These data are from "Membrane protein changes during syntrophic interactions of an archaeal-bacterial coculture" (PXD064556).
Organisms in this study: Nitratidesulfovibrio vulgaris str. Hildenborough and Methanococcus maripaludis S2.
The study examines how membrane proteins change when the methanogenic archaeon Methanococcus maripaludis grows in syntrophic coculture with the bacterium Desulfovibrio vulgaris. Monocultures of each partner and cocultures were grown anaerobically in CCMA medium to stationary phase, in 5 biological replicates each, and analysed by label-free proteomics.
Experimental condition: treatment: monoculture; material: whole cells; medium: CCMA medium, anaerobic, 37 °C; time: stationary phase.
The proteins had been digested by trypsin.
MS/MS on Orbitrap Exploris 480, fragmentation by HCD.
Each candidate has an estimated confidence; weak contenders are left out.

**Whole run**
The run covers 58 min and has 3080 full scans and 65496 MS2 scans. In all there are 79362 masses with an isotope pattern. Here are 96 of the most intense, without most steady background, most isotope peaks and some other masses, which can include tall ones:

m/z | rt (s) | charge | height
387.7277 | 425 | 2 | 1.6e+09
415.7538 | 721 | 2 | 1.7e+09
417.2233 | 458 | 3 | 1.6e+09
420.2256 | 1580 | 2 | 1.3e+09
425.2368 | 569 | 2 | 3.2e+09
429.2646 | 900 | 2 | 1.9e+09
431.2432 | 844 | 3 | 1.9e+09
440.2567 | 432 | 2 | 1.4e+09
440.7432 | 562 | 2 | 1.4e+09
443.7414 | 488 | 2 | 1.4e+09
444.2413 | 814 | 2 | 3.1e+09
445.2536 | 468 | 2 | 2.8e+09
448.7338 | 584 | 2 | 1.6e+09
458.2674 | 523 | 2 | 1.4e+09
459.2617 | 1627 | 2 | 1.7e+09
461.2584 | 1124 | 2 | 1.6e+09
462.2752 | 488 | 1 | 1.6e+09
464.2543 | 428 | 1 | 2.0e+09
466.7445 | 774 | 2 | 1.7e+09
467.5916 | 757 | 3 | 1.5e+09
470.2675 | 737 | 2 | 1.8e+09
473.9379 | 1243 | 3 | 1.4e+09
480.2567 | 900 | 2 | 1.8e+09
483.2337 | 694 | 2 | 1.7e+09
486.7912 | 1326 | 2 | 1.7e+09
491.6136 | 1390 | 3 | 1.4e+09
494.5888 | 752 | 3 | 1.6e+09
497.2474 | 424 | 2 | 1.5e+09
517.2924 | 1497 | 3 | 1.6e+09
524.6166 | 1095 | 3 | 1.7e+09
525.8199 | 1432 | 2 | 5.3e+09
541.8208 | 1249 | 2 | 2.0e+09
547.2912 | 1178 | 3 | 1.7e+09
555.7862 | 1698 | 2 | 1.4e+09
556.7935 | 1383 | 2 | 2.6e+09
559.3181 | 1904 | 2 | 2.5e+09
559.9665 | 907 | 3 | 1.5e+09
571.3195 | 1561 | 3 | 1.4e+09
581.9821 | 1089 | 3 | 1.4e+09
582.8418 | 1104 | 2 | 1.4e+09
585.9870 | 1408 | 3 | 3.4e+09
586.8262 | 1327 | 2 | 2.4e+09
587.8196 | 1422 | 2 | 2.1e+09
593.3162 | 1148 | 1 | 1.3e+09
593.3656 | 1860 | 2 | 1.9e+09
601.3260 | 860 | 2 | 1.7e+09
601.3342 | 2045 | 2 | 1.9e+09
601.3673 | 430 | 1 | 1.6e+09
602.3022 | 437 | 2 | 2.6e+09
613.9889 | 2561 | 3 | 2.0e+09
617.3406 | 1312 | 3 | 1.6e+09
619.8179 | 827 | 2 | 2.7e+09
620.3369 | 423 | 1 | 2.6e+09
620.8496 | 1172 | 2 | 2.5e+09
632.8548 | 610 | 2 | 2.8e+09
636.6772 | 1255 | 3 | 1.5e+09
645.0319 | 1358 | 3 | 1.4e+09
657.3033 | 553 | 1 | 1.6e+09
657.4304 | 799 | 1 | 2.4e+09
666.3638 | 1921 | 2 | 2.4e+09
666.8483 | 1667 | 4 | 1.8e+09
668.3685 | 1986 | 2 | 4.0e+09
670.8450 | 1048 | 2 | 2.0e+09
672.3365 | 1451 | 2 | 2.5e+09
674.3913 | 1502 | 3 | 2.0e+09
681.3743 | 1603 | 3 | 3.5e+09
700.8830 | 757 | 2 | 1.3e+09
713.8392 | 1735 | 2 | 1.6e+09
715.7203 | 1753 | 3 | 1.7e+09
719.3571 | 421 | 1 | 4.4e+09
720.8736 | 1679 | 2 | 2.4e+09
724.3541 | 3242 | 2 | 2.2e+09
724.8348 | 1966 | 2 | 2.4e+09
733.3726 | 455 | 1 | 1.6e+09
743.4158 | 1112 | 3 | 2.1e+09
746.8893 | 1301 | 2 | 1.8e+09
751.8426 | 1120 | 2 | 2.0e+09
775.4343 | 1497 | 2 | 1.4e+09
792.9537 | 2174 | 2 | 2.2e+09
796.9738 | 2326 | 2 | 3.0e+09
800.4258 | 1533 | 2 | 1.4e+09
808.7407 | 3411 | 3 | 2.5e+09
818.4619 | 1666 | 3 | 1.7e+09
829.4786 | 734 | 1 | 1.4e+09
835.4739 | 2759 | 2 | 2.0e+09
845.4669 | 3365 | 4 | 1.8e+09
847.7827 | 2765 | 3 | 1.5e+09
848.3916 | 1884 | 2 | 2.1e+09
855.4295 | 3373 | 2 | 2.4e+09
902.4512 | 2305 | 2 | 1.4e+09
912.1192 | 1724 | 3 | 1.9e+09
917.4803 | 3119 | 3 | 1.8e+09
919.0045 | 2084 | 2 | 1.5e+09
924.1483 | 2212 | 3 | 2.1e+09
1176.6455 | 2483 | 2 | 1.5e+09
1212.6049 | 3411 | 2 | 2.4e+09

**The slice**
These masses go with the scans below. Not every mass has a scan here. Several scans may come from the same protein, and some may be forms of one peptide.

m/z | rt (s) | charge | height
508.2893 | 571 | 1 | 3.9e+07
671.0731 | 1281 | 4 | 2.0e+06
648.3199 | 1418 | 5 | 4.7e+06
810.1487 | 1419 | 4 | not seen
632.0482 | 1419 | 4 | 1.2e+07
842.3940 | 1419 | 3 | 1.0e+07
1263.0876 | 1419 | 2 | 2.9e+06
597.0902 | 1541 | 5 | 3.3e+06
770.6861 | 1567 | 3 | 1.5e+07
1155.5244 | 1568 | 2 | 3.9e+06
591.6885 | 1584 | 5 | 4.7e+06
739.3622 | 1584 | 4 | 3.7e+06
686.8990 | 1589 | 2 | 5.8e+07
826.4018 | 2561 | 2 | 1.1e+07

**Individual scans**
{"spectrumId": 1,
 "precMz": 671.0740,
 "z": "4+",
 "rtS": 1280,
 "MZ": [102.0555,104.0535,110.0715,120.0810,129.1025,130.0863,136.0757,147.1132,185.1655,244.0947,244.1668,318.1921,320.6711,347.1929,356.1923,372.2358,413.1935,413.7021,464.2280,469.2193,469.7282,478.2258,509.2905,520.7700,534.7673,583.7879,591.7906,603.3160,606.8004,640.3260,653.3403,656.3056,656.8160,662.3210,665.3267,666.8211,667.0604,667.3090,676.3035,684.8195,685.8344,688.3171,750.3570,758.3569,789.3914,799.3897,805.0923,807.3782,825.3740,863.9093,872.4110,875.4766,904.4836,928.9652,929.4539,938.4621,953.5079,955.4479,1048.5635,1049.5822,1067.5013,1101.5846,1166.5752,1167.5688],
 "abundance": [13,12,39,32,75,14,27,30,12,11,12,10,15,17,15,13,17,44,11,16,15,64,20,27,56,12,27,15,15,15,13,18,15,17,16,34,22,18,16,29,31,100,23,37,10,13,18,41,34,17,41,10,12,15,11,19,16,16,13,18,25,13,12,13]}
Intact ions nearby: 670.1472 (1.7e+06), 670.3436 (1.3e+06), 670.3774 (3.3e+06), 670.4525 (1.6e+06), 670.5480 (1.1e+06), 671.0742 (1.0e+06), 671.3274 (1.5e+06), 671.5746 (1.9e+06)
Top hit: RSKHMADEINEGFVEIHPEDAEK [very high, 99%]
Peak assignments:
* 102.0555 = imm(E)
* 104.0535 = imm(M)
* 110.0715 = imm(H)
* 120.0810 = imm(F)
* 129.1025 = y1-H2O+
* 130.0863 = y1-NH3+
* 147.1132 = y1+
* 244.0947 = internal-NE
* 320.6711 = b5++
* 347.1929 = y3+
* 356.1923 = b6++
* 372.2358 = b3+
* 413.1935 = y7++
* 413.7021 = b7++
* 469.2193 = b8-H2O++
* 469.7282 = y8++
* 478.2258 = b8++
* 509.2905 = b4+
* 534.7673 = b9++
* 583.7879 = y10++
* 591.7906 = b10++
* 640.3260 = b5+
* 656.3056 = b11++
* 665.3267 = b17+++
* 666.8211 = prec-NH3++++
* 676.3035 = b12-NH3++
* 684.8195 = b12++
* 685.8344 = y12++
* 688.3171 = y6+
* 750.3570 = y13++
* 758.3569 = b13++
* 807.3782 = y14++
* 825.3740 = y7+
* 863.9093 = y15++
* 872.4110 = b15++
* 928.9652 = b16++
* 938.4621 = y8+
* 955.4479 = b8+
* 1067.5013 = y9+
* 1166.5752 = y10+
* 1167.5688 = y10+ M+1

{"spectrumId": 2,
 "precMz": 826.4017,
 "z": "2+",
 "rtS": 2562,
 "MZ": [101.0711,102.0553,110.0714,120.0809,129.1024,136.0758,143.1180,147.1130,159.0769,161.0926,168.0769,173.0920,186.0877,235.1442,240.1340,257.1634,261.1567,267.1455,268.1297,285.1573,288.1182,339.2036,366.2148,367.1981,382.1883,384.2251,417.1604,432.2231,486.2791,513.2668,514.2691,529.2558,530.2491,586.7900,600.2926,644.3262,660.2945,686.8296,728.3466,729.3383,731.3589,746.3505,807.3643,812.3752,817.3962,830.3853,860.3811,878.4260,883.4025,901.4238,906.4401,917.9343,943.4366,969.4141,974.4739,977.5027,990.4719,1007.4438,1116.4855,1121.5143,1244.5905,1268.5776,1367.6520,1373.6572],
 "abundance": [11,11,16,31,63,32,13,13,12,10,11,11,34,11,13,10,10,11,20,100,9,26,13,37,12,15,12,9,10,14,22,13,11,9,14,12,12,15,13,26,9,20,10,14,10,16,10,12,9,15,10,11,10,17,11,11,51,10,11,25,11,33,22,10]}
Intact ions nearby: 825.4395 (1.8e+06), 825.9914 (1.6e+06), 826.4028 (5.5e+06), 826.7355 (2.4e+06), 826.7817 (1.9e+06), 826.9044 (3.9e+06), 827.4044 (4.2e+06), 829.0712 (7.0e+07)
Top hit: QGVVFMPFHFAETAA [very high, 99%]
Peak assignments:
* 101.0711 = a1+
* 102.0553 = imm(E)
* 110.0714 = imm(H)
* 120.0809 = imm(F)
* 161.0926 = y2+
* 168.0769 = b2-H2O+
* 173.0920 = internal-TA
* 186.0877 = b2+
* 257.1634 = a3+
* 267.1455 = b3-H2O+
* 268.1297 = b3-NH3+
* 285.1573 = b3+
* 366.2148 = b4-H2O+
* 367.1981 = b4-NH3+
* 382.1883 = internal-PFH
* 384.2251 = b4+
* 514.2691 = b5-NH3+
* 529.2558 = internal-PFHF
* 586.7900 = b10-H2O++
* 600.2926 = internal-PFHFA
* 644.3262 = b6-H2O+
* 686.8296 = b12-H2O++
* 729.3383 = internal-PFHFAE
* 746.3505 = y7+
* 817.3962 = prec-H2O++
* 990.4719 = y9+
* 1121.5143 = y10+
* 1244.5905 = b11-NH3+
* 1268.5776 = y11+
* 1367.6520 = y12+

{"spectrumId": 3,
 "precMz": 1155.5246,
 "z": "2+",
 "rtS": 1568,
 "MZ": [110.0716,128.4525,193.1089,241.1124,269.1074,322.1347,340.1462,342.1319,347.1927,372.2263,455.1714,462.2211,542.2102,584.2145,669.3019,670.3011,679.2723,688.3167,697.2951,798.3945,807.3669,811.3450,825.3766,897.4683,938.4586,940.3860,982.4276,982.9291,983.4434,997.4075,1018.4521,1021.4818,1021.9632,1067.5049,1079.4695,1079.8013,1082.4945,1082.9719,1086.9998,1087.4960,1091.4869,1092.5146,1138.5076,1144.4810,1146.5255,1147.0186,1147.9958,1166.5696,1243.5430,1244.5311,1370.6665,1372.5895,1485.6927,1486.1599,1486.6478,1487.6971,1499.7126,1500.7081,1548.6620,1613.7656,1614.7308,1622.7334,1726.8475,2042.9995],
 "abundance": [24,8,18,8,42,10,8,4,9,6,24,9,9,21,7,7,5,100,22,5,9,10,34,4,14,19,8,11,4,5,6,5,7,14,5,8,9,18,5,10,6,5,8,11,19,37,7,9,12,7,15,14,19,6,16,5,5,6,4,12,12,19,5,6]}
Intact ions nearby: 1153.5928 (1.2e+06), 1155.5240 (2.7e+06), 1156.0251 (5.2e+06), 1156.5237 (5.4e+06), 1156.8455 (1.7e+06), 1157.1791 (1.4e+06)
Compared with scan 1, this peptide measures about 371.23 Da lighter. Recurring here: scan 1's y3+, y6+, y7+, y8+, y9+, y10+ and y14++. Shifted by that mass: scan 1's b8+ to 584.2145 (b5+ here).
Top hit: HMADEINEGFVEIHPEDAEK [very high, 99%]
Peak assignments:
* 110.0716 = imm(H)
* 241.1124 = a2+
* 269.1074 = b2+
* 322.1347 = b3-H2O+
* 340.1462 = b3+
* 342.1319 = internal-PED
* 347.1927 = y3+
* 455.1714 = b4+
* 462.2211 = y4+
* 542.2102 = internal-PEDAE
* 584.2145 = b5+
* 669.3019 = a6+
* 670.3011 = y6-H2O+
* 688.3167 = y6+
* 697.2951 = b6+
* 807.3669 = y14++
* 811.3450 = b7+
* 825.3766 = y7+
* 938.4586 = y8+
* 940.3860 = b8+
* 982.4276 = b17++
* 982.9291 = b17++ M+1
* 997.4075 = b9+
* 1021.4818 = y18++
* 1067.5049 = y9+
* 1086.9998 = y19++
* 1087.4960 = y19++ M+1
* 1144.4810 = b10+
* 1146.5255 = prec-H2O++
* 1147.0186 = prec-NH3++
* 1166.5696 = y10+
* 1243.5430 = b11+
* 1370.6665 = y12+
* 1372.5895 = b12+
* 1485.6927 = b13+
* 1499.7126 = y13+
* 1500.7081 = y13+ M+1
* 1613.7656 = y14+
* 1622.7334 = b14+
* 1726.8475 = y15+

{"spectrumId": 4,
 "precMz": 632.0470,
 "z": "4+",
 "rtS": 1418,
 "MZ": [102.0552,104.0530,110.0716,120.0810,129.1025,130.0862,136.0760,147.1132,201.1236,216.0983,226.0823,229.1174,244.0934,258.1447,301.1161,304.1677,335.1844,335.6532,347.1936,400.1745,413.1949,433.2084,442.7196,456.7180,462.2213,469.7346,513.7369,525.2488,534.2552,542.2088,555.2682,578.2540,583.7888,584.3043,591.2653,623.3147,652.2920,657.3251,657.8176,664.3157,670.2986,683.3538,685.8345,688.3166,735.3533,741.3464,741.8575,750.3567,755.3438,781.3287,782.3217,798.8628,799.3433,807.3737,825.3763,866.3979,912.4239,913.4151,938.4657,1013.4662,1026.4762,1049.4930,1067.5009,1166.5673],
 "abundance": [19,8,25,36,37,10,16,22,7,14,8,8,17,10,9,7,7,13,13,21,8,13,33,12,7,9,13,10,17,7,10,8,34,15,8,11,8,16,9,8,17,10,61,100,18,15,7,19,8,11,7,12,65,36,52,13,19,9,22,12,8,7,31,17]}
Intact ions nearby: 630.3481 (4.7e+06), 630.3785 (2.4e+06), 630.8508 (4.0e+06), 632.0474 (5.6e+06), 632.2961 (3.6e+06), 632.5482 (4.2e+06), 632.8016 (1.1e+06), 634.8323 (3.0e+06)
Compared with scan 1, the neutral mass is about 156.11 Da lighter. Shared peaks include that scan's y8+, y8++, y9+, y10+, y10++, y12++, y13++ and y14++. Shifted by that mass, divided by the ion's charge: scan 1's b7++ to 335.6532 (b6++ here), b8+ to 799.3433 (b7+ here), b8++ to 400.1745 (b7++ here), b9++ to 456.7180 (b8++ here), b10++ to 513.7369 (b9++ here).
Top hit: SKHMADEINEGFVEIHPEDAEK [very high, 99%]
Peak assignments:
* 102.0552 = imm(E)
* 104.0530 = imm(M)
* 110.0716 = imm(H)
* 120.0810 = imm(F)
* 129.1025 = y1-H2O+
* 130.0862 = y1-NH3+
* 147.1132 = y1+
* 201.1236 = internal-VE-CO
* 216.0983 = internal-NE-CO
* 226.0823 = internal-NE-H2O
* 229.1174 = internal-VE
* 244.0934 = internal-NE
* 258.1447 = y2-H2O+
* 301.1161 = internal-NEG
* 304.1677 = internal-GFV
* 335.1844 = b3-H2O+
* 335.6532 = b6++
* 347.1936 = y3+
* 400.1745 = b7++
* 413.1949 = y7++
* 433.2084 = internal-EGFV
* 456.7180 = b8++
* 462.2213 = y4+
* 469.7346 = y8++
* 513.7369 = b9++
* 525.2488 = y9-H2O++
* 534.2552 = y9++
* 542.2088 = internal-PEDAE
* 555.2682 = b5+
* 578.2540 = b10++
* 583.7888 = y10++
* 591.2653 = y5+
* 652.2920 = b6-H2O+
* 657.3251 = y11++
* 670.2986 = b6+
* 685.8345 = y12++
* 688.3166 = y6+
* 741.3464 = y13-H2O++
* 750.3567 = y13++
* 781.3287 = b7-H2O+
* 782.3217 = b7-NH3+
* 798.8628 = y14-NH3++
* 799.3433 = b7+
* 807.3737 = y14++
* 825.3763 = y7+
* 912.4239 = b8+
* 938.4657 = y8+
* 1026.4762 = b9+
* 1049.4930 = y9-H2O+
* 1067.5009 = y9+
* 1166.5673 = y10+

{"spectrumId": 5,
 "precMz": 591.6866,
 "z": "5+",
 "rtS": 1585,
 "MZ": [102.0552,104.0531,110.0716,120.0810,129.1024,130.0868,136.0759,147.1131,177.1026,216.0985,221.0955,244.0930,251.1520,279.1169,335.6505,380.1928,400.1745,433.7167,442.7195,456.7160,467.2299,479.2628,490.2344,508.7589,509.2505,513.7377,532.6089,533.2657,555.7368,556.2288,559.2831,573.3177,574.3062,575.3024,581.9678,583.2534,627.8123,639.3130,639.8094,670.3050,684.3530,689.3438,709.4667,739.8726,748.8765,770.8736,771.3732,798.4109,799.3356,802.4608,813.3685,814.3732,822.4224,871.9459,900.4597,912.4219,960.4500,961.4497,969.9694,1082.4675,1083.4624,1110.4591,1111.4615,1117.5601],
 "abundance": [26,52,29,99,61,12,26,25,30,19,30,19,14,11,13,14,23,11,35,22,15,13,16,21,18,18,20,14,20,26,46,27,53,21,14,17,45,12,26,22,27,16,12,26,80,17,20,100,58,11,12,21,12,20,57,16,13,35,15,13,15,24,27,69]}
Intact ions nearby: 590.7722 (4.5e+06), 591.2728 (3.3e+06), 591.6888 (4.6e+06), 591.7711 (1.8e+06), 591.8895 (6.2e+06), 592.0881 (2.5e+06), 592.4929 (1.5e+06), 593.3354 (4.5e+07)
Relative to scan 4, this peptide measures about 429.24 Da heavier. The peaks in common include scan 4's b6+, b6++, b7+, b7++, b8+, b8++, b9++ and y1+. Moved by the same mass, divided by the ion's charge: scan 4's y6+ to 1117.5601 (y10+ here), y7++ to 627.8123 (y11++ here), y8++ to 684.3530 (y12++ here), y9++ to 748.8765 (y13++ here), y10++ to 798.4109 (y14++ here).
Top hit: SKHMADEINEGFVEIHPEDAEKMGIK [very high, 99%]
Peak assignments:
* 102.0552 = imm(E)
* 104.0531 = imm(M)
* 110.0716 = imm(H)
* 120.0810 = imm(F)
* 129.1024 = y1-H2O+
* 130.0868 = y1-NH3+
* 147.1131 = y1+
* 177.1026 = b3++
* 216.0985 = internal-NE-CO
* 244.0930 = internal-NE
* 251.1520 = internal-IH
* 335.6505 = b6++
* 380.1928 = internal-EIH
* 400.1745 = b7++
* 456.7160 = b8++
* 479.2628 = internal-VEIH
* 513.7377 = b9++
* 532.6089 = y14+++
* 559.2831 = y10++
* 627.8123 = y11++
* 670.3050 = b6+
* 684.3530 = y12++
* 739.8726 = y13-H2O++
* 748.8765 = y13++
* 798.4109 = y14++
* 799.3356 = b7+
* 871.9459 = y15++
* 900.4597 = y16++
* 912.4219 = b8+
* 1117.5601 = y10+

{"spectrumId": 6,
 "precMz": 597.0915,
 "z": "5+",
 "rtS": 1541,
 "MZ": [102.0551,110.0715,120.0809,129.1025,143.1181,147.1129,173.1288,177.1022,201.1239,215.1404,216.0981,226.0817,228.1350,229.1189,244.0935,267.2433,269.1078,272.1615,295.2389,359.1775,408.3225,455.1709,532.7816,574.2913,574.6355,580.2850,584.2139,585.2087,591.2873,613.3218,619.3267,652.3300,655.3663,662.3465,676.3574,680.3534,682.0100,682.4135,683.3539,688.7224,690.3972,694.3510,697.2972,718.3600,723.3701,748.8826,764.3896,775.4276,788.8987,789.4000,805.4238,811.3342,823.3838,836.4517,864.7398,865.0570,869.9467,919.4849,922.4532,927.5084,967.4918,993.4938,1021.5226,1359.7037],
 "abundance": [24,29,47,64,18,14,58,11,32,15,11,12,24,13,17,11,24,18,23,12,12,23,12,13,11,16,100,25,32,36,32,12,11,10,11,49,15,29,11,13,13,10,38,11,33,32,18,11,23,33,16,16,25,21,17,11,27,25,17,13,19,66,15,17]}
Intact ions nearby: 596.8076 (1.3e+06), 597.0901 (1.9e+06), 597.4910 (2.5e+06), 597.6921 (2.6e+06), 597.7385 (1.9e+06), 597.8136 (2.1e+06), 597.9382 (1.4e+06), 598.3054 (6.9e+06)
Against scan 3, the neutral mass is about 671.39 Da heavier. Recurring here: that scan's b2+, b4+, b5+, b6+ and b7+. Moved by the same mass: scan 3's y6+ to 1359.7037 (y12+ here).
Top hit: HMADEINEGFVEIHPEDAEKMGIKNK [very high, 99%]
Peak assignments:
* 102.0551 = imm(E)
* 110.0715 = imm(H)
* 120.0809 = imm(F)
* 129.1025 = y1-H2O+
* 147.1129 = y1+
* 269.1078 = b2+
* 455.1709 = b4+
* 584.2139 = b5+
* 613.3218 = y16+++
* 662.3465 = y17+++
* 680.3534 = y12++
* 690.3972 = y6+
* 697.2972 = b6+
* 748.8826 = y13++
* 805.4238 = y14++
* 811.3342 = b7+
* 865.0570 = b23+++
* 869.9467 = y15++
* 919.4849 = y16++
* 1021.5226 = y18++
* 1359.7037 = y12+

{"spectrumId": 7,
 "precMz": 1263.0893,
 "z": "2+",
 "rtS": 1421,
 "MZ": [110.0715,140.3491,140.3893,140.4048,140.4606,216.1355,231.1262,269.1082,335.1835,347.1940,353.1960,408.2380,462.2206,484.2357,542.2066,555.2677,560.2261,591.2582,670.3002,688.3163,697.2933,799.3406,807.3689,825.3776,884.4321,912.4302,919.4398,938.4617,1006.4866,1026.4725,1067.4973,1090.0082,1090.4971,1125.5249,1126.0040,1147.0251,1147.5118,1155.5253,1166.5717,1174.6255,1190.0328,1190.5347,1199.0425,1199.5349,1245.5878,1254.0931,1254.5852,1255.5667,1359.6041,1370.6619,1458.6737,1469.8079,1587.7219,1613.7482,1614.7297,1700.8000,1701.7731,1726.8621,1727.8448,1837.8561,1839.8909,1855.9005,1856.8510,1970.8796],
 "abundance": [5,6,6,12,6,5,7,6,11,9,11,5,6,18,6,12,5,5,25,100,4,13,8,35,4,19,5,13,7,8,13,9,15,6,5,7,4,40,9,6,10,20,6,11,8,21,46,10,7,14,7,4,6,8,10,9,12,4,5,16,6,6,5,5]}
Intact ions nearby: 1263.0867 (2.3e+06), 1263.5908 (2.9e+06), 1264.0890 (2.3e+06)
The same neutral mass as scan 4, at another charge and at about the same time. The peaks in common include that scan's y4+, y5+, y6+, y7+, y8+, y9+, y10+ and y14++.
Top hit: SKHMADEINEGFVEIHPEDAEK [very high, 99%]
Peak assignments:
* 110.0715 = imm(H)
* 216.1355 = b2+
* 269.1082 = internal-HM
* 335.1835 = b3-H2O+
* 347.1940 = y3+
* 353.1960 = b3+
* 462.2206 = y4+
* 484.2357 = b4+
* 555.2677 = b5+
* 591.2582 = y5+
* 670.3002 = b6+
* 688.3163 = y6+
* 799.3406 = b7+
* 807.3689 = y14++
* 825.3776 = y7+
* 884.4321 = a8+
* 912.4302 = b8+
* 919.4398 = b16++
* 938.4617 = y8+
* 1026.4725 = b9+
* 1067.4973 = y9+
* 1090.0082 = b19++
* 1125.5249 = b20++
* 1147.0251 = y20-NH3++
* 1155.5253 = b10+
* 1166.5717 = y10+
* 1190.0328 = b21++
* 1190.5347 = b21++ M+1
* 1254.0931 = prec-H2O++
* 1254.5852 = prec-NH3++
* 1359.6041 = b12+
* 1370.6619 = y12+
* 1458.6737 = b13+
* 1587.7219 = b14+
* 1613.7482 = y14+
* 1700.8000 = b15+
* 1726.8621 = y15+
* 1837.8561 = b16+
* 1855.9005 = y16+
* 1970.8796 = y17+

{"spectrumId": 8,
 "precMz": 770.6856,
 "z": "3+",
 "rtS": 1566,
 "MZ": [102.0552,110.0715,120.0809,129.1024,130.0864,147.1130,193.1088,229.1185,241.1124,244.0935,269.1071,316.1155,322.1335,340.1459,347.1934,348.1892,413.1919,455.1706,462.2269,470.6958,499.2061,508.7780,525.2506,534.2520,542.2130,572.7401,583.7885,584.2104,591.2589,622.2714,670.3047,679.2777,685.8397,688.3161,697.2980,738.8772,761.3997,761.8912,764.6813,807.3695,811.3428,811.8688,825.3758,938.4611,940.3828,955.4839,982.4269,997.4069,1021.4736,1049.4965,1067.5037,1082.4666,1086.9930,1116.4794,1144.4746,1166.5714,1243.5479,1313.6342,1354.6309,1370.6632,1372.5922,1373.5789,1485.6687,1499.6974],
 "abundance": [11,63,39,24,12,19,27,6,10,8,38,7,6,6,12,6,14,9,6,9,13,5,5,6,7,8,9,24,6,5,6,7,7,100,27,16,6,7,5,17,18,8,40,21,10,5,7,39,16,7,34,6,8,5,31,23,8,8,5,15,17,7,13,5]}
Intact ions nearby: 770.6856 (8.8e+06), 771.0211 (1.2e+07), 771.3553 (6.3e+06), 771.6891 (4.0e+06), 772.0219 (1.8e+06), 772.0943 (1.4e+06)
Same neutral mass as scan 3, in a different charge state and at about the same time. Recurring here: that scan's y8+, y9+, y10+, y12+, y13+, y14++, y18++ and y19++.
Top hit: HMADEINEGFVEIHPEDAEK [very high, 99%]
Peak assignments:
* 102.0552 = imm(E)
* 110.0715 = imm(H)
* 120.0809 = imm(F)
* 129.1024 = y1-H2O+
* 130.0864 = y1-NH3+
* 147.1130 = y1+
* 229.1185 = internal-VE
* 241.1124 = a2+
* 244.0935 = internal-NE
* 269.1071 = b2+
* 316.1155 = internal-ADE
* 322.1335 = b3-H2O+
* 340.1459 = b3+
* 347.1934 = y3+
* 413.1919 = y7++
* 455.1706 = b4+
* 470.6958 = b8++
* 499.2061 = b9++
* 525.2506 = y9-H2O++
* 534.2520 = y9++
* 542.2130 = internal-PEDAE
* 572.7401 = b10++
* 583.7885 = y10++
* 584.2104 = b5+
* 591.2589 = y5+
* 622.2714 = b11++
* 670.3047 = y6-H2O+
* 685.8397 = y12++
* 688.3161 = y6+
* 697.2980 = b6+
* 764.6813 = prec-H2O+++
* 807.3695 = y14++
* 811.3428 = b7+
* 811.8688 = b14++
* 825.3758 = y7+
* 938.4611 = y8+
* 940.3828 = b8+
* 982.4269 = b17++
* 997.4069 = b9+
* 1021.4736 = y18++
* 1049.4965 = y9-H2O+
* 1067.5037 = y9+
* 1082.4666 = b19++
* 1086.9930 = y19++
* 1116.4794 = a10+
* 1144.4746 = b10+
* 1166.5714 = y10+
* 1243.5479 = b11+
* 1313.6342 = y11+
* 1370.6632 = y12+
* 1372.5922 = b12+
* 1485.6687 = b13+
* 1499.6974 = y13+

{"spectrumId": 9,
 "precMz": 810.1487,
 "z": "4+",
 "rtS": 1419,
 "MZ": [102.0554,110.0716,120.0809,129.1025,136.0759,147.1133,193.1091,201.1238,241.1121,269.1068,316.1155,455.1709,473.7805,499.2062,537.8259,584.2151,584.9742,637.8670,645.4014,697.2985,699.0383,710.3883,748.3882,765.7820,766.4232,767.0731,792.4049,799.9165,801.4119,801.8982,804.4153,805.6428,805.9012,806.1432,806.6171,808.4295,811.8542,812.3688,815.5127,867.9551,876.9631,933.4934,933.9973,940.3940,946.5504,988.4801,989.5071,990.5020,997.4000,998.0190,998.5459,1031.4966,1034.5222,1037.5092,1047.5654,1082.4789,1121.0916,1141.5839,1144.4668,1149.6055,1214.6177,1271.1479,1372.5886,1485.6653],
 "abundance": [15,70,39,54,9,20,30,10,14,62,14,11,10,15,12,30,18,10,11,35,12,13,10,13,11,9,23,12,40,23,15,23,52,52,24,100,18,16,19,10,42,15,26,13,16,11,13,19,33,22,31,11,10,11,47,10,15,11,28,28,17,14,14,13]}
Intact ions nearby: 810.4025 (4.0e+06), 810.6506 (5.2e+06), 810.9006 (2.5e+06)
Compared with scan 6, the neutral mass is about 256.14 Da heavier. Shared peaks include scan 6's b2+, b4+, b5+, b6+ and y1+. Shifted by that mass, divided by the ion's charge: scan 6's y6+ to 946.5504 (y8+ here), y12++ to 808.4295 (y14++ here), y13++ to 876.9631 (y15++ here), y14++ to 933.4934 (y16++ here), y15++ to 998.0190 (y17++ here).
Top hit: HMADEINEGFVEIHPEDAEKMGIKNKQK [very high, 99%]
Peak assignments:
* 102.0554 = imm(E)
* 110.0716 = imm(H)
* 120.0809 = imm(F)
* 129.1025 = y1-H2O+
* 147.1133 = y1+
* 241.1121 = a2+
* 269.1068 = b2+
* 316.1155 = internal-ADE
* 455.1709 = b4+
* 473.7805 = y8++
* 499.2062 = b9++
* 537.8259 = y9++
* 584.2151 = b5+
* 584.9742 = y15+++
* 637.8670 = y11++
* 645.4014 = y5+
* 697.2985 = b6+
* 799.9165 = y14-NH3++
* 805.6428 = prec-H2O++++
* 805.9012 = prec-NH3++++
* 808.4295 = y14++
* 815.5127 = y7+
* 867.9551 = y15-H2O++
* 876.9631 = y15++
* 933.4934 = y16++
* 933.9973 = y16++ M+1
* 940.3940 = b8+
* 946.5504 = y8+
* 988.4801 = b26+++
* 989.5071 = y17-NH3++
* 990.5020 = y26+++
* 997.4000 = b9+
* 998.0190 = y17++
* 1047.5654 = y18++
* 1082.4789 = b19++
* 1121.0916 = y19++
* 1144.4668 = b10+
* 1149.6055 = y20++
* 1271.1479 = y22++
* 1372.5886 = b12+
* 1485.6653 = b13+

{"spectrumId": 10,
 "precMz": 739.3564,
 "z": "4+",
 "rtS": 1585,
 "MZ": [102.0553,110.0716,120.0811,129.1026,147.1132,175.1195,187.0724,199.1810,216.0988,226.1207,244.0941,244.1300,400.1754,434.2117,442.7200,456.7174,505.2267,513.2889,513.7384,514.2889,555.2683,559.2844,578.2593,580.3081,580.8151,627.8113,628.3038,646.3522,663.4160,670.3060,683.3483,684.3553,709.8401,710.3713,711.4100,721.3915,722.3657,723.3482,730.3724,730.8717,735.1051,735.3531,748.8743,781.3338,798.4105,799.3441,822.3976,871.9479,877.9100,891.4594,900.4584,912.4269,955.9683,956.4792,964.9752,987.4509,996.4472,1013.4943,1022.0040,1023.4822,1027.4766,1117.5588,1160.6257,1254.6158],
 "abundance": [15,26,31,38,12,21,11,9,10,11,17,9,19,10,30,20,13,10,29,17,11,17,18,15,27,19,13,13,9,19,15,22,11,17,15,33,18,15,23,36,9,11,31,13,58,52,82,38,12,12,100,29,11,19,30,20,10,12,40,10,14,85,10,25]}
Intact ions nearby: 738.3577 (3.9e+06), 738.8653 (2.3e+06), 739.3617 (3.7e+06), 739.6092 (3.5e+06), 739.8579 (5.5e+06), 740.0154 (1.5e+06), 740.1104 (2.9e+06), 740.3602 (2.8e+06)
The same neutral mass as scan 5, in a different charge state and at about the same time. Shared peaks include scan 5's y10+, y10++, y11++, y12++, y13++, y14++, y15++ and y16++.
Top hit: SKHMADEINEGFVEIHPEDAEKMGIK [very high, 99%]
Peak assignments:
* 102.0553 = imm(E)
* 110.0716 = imm(H)
* 120.0811 = imm(F)
* 129.1026 = y1-H2O+
* 147.1132 = y1+
* 187.0724 = internal-AD
* 216.0988 = internal-NE-CO
* 244.0941 = internal-NE
* 400.1754 = b7++
* 456.7174 = b8++
* 505.2267 = b9-NH3++
* 513.7384 = b9++
* 555.2683 = b5+
* 559.2844 = y10++
* 578.2593 = b10++
* 627.8113 = y11++
* 670.3060 = b6+
* 684.3553 = y12++
* 735.1051 = prec-NH3++++
* 735.3531 = prec-NH3++++ M+1
* 748.8743 = y13++
* 781.3338 = b7-H2O+
* 798.4105 = y14++
* 799.3441 = b7+
* 871.9479 = y15++
* 891.4594 = y8+
* 900.4584 = y16++
* 912.4269 = b8+
* 955.9683 = y17-H2O++
* 964.9752 = y17++
* 1013.4943 = y18-NH3++
* 1022.0040 = y18++
* 1023.4822 = b18-H2O++
* 1117.5588 = y10+
* 1254.6158 = y11+

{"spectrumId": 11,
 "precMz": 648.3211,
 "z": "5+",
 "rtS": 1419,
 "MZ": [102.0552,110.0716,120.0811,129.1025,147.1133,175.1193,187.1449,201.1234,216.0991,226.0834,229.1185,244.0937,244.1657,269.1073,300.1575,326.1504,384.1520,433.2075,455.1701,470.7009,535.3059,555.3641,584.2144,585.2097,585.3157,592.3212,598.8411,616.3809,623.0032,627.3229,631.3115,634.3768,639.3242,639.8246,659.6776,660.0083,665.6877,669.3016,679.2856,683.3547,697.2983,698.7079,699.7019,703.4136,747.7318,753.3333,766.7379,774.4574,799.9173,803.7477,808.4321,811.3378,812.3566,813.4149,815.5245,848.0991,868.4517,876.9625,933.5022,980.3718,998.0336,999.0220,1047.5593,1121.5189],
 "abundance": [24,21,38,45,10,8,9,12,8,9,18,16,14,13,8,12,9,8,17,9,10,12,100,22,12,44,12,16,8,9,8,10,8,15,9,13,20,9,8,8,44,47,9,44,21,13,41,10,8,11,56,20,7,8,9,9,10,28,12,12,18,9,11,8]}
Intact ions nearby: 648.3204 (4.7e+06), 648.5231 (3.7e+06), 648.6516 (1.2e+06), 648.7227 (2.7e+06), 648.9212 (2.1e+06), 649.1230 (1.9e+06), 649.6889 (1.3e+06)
The same neutral mass as scan 9, at another charge and at about the same time. Shared peaks include that scan's b6+, y1+, y7+, y14++, y15++, y16++, y17++ and y18++.
Top hit: HMADEINEGFVEIHPEDAEKMGIKNKQK [very high, 99%]
Peak assignments:
* 102.0552 = imm(E)
* 110.0716 = imm(H)
* 120.0811 = imm(F)
* 129.1025 = y1-H2O+
* 147.1133 = y1+
* 201.1234 = internal-VE-CO
* 216.0991 = internal-NE-CO
* 226.0834 = internal-NE-H2O
* 229.1185 = internal-VE
* 244.0937 = internal-NE
* 269.1073 = b2+
* 433.2075 = internal-EGFV
* 455.1701 = b4+
* 470.7009 = b8++
* 584.2144 = b5+
* 665.6877 = y17+++
* 669.3016 = a6+
* 679.2856 = b6-H2O+
* 697.2983 = b6+
* 698.7079 = y18+++
* 747.7318 = y19+++
* 766.7379 = y20+++
* 799.9173 = y14-NH3++
* 808.4321 = y14++
* 811.3378 = b7+
* 815.5245 = y7+
* 868.4517 = y15-NH3++
* 876.9625 = y15++
* 933.5022 = y16++
* 980.3718 = b9-NH3+
* 998.0336 = y17++
* 1047.5593 = y18++

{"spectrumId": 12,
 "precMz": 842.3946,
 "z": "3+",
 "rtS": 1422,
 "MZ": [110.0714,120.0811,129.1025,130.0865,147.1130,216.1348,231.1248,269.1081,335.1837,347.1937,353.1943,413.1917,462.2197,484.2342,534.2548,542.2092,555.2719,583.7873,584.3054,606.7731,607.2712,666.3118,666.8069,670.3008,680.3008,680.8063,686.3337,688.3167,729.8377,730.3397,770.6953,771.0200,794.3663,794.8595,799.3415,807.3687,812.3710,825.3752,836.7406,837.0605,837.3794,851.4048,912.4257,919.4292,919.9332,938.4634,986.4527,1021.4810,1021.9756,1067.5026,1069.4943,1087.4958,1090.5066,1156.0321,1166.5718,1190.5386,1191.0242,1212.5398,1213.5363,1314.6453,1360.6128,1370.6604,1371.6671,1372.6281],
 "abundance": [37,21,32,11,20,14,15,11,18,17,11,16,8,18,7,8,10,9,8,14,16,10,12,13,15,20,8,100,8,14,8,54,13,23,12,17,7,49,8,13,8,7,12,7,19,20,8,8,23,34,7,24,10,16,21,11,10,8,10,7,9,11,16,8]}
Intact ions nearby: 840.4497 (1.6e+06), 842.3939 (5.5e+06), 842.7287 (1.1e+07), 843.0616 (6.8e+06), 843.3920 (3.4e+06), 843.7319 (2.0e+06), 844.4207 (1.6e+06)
Same neutral mass as scan 7, in a different charge state and at about the same time. Shared peaks include scan 7's y3+, y4+, y6+, y7+, y8+, y9+, y10+ and y12+.
Top hit: SKHMADEINEGFVEIHPEDAEK [very high, 99%]
Peak assignments:
* 110.0714 = imm(H)
* 120.0811 = imm(F)
* 129.1025 = y1-H2O+
* 130.0865 = y1-NH3+
* 147.1130 = y1+
* 216.1348 = b2+
* 269.1081 = internal-HM
* 335.1837 = b3-H2O+
* 347.1937 = y3+
* 353.1943 = b3+
* 413.1917 = y7++
* 462.2197 = y4+
* 484.2342 = b4+
* 534.2548 = y9++
* 542.2092 = internal-PEDAE
* 555.2719 = b5+
* 583.7873 = y10++
* 606.7731 = b11++
* 607.2712 = b11++ M+1
* 670.3008 = b6+
* 680.3008 = b12++
* 680.8063 = b12++ M+1
* 688.3167 = y6+
* 729.8377 = b13++
* 794.3663 = b14++
* 799.3415 = b7+
* 825.3752 = y7+
* 912.4257 = b8+
* 919.4292 = b16++
* 919.9332 = y16-NH3++
* 938.4634 = y8+
* 1021.4810 = y18++
* 1067.5026 = y9+
* 1166.5718 = y10+
* 1212.5398 = b11+
* 1213.5363 = b11+ M+1
* 1370.6604 = y12+
* 1371.6671 = y12+ M+1

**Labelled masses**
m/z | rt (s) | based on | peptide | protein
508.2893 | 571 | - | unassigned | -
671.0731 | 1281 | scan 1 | RSKHMADEINEGFVEIHPEDAEK | fdhA1
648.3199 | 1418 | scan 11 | HMADEINEGFVEIHPEDAEKMGIKNKQK | fdhA1
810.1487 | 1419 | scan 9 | HMADEINEGFVEIHPEDAEKMGIKNKQK | fdhA1
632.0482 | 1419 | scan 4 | SKHMADEINEGFVEIHPEDAEK | fdhA1
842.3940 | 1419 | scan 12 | SKHMADEINEGFVEIHPEDAEK | fdhA1
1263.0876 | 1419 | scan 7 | SKHMADEINEGFVEIHPEDAEK | fdhA1
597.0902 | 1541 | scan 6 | HMADEINEGFVEIHPEDAEKMGIKNK | fdhA1
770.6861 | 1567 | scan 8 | HMADEINEGFVEIHPEDAEK | fdhA1
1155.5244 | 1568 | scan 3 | HMADEINEGFVEIHPEDAEK | fdhA1
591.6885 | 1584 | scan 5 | SKHMADEINEGFVEIHPEDAEKMGIK | fdhA1
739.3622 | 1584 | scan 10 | SKHMADEINEGFVEIHPEDAEKMGIK | fdhA1
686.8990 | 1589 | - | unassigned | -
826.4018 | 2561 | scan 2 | QGVVFMPFHFAETAA | fdhA1

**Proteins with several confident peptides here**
- Scans 1, 2, 3, 4, 5, 6, 7, 8, 9, 10, 11 and 12: 7 peptides of F420-dependent formate dehydrogenase 1 subunit alpha (fdhA1, Q6LXQ1). These scans cover residues 581-611 and 633-647 of its 674 residues.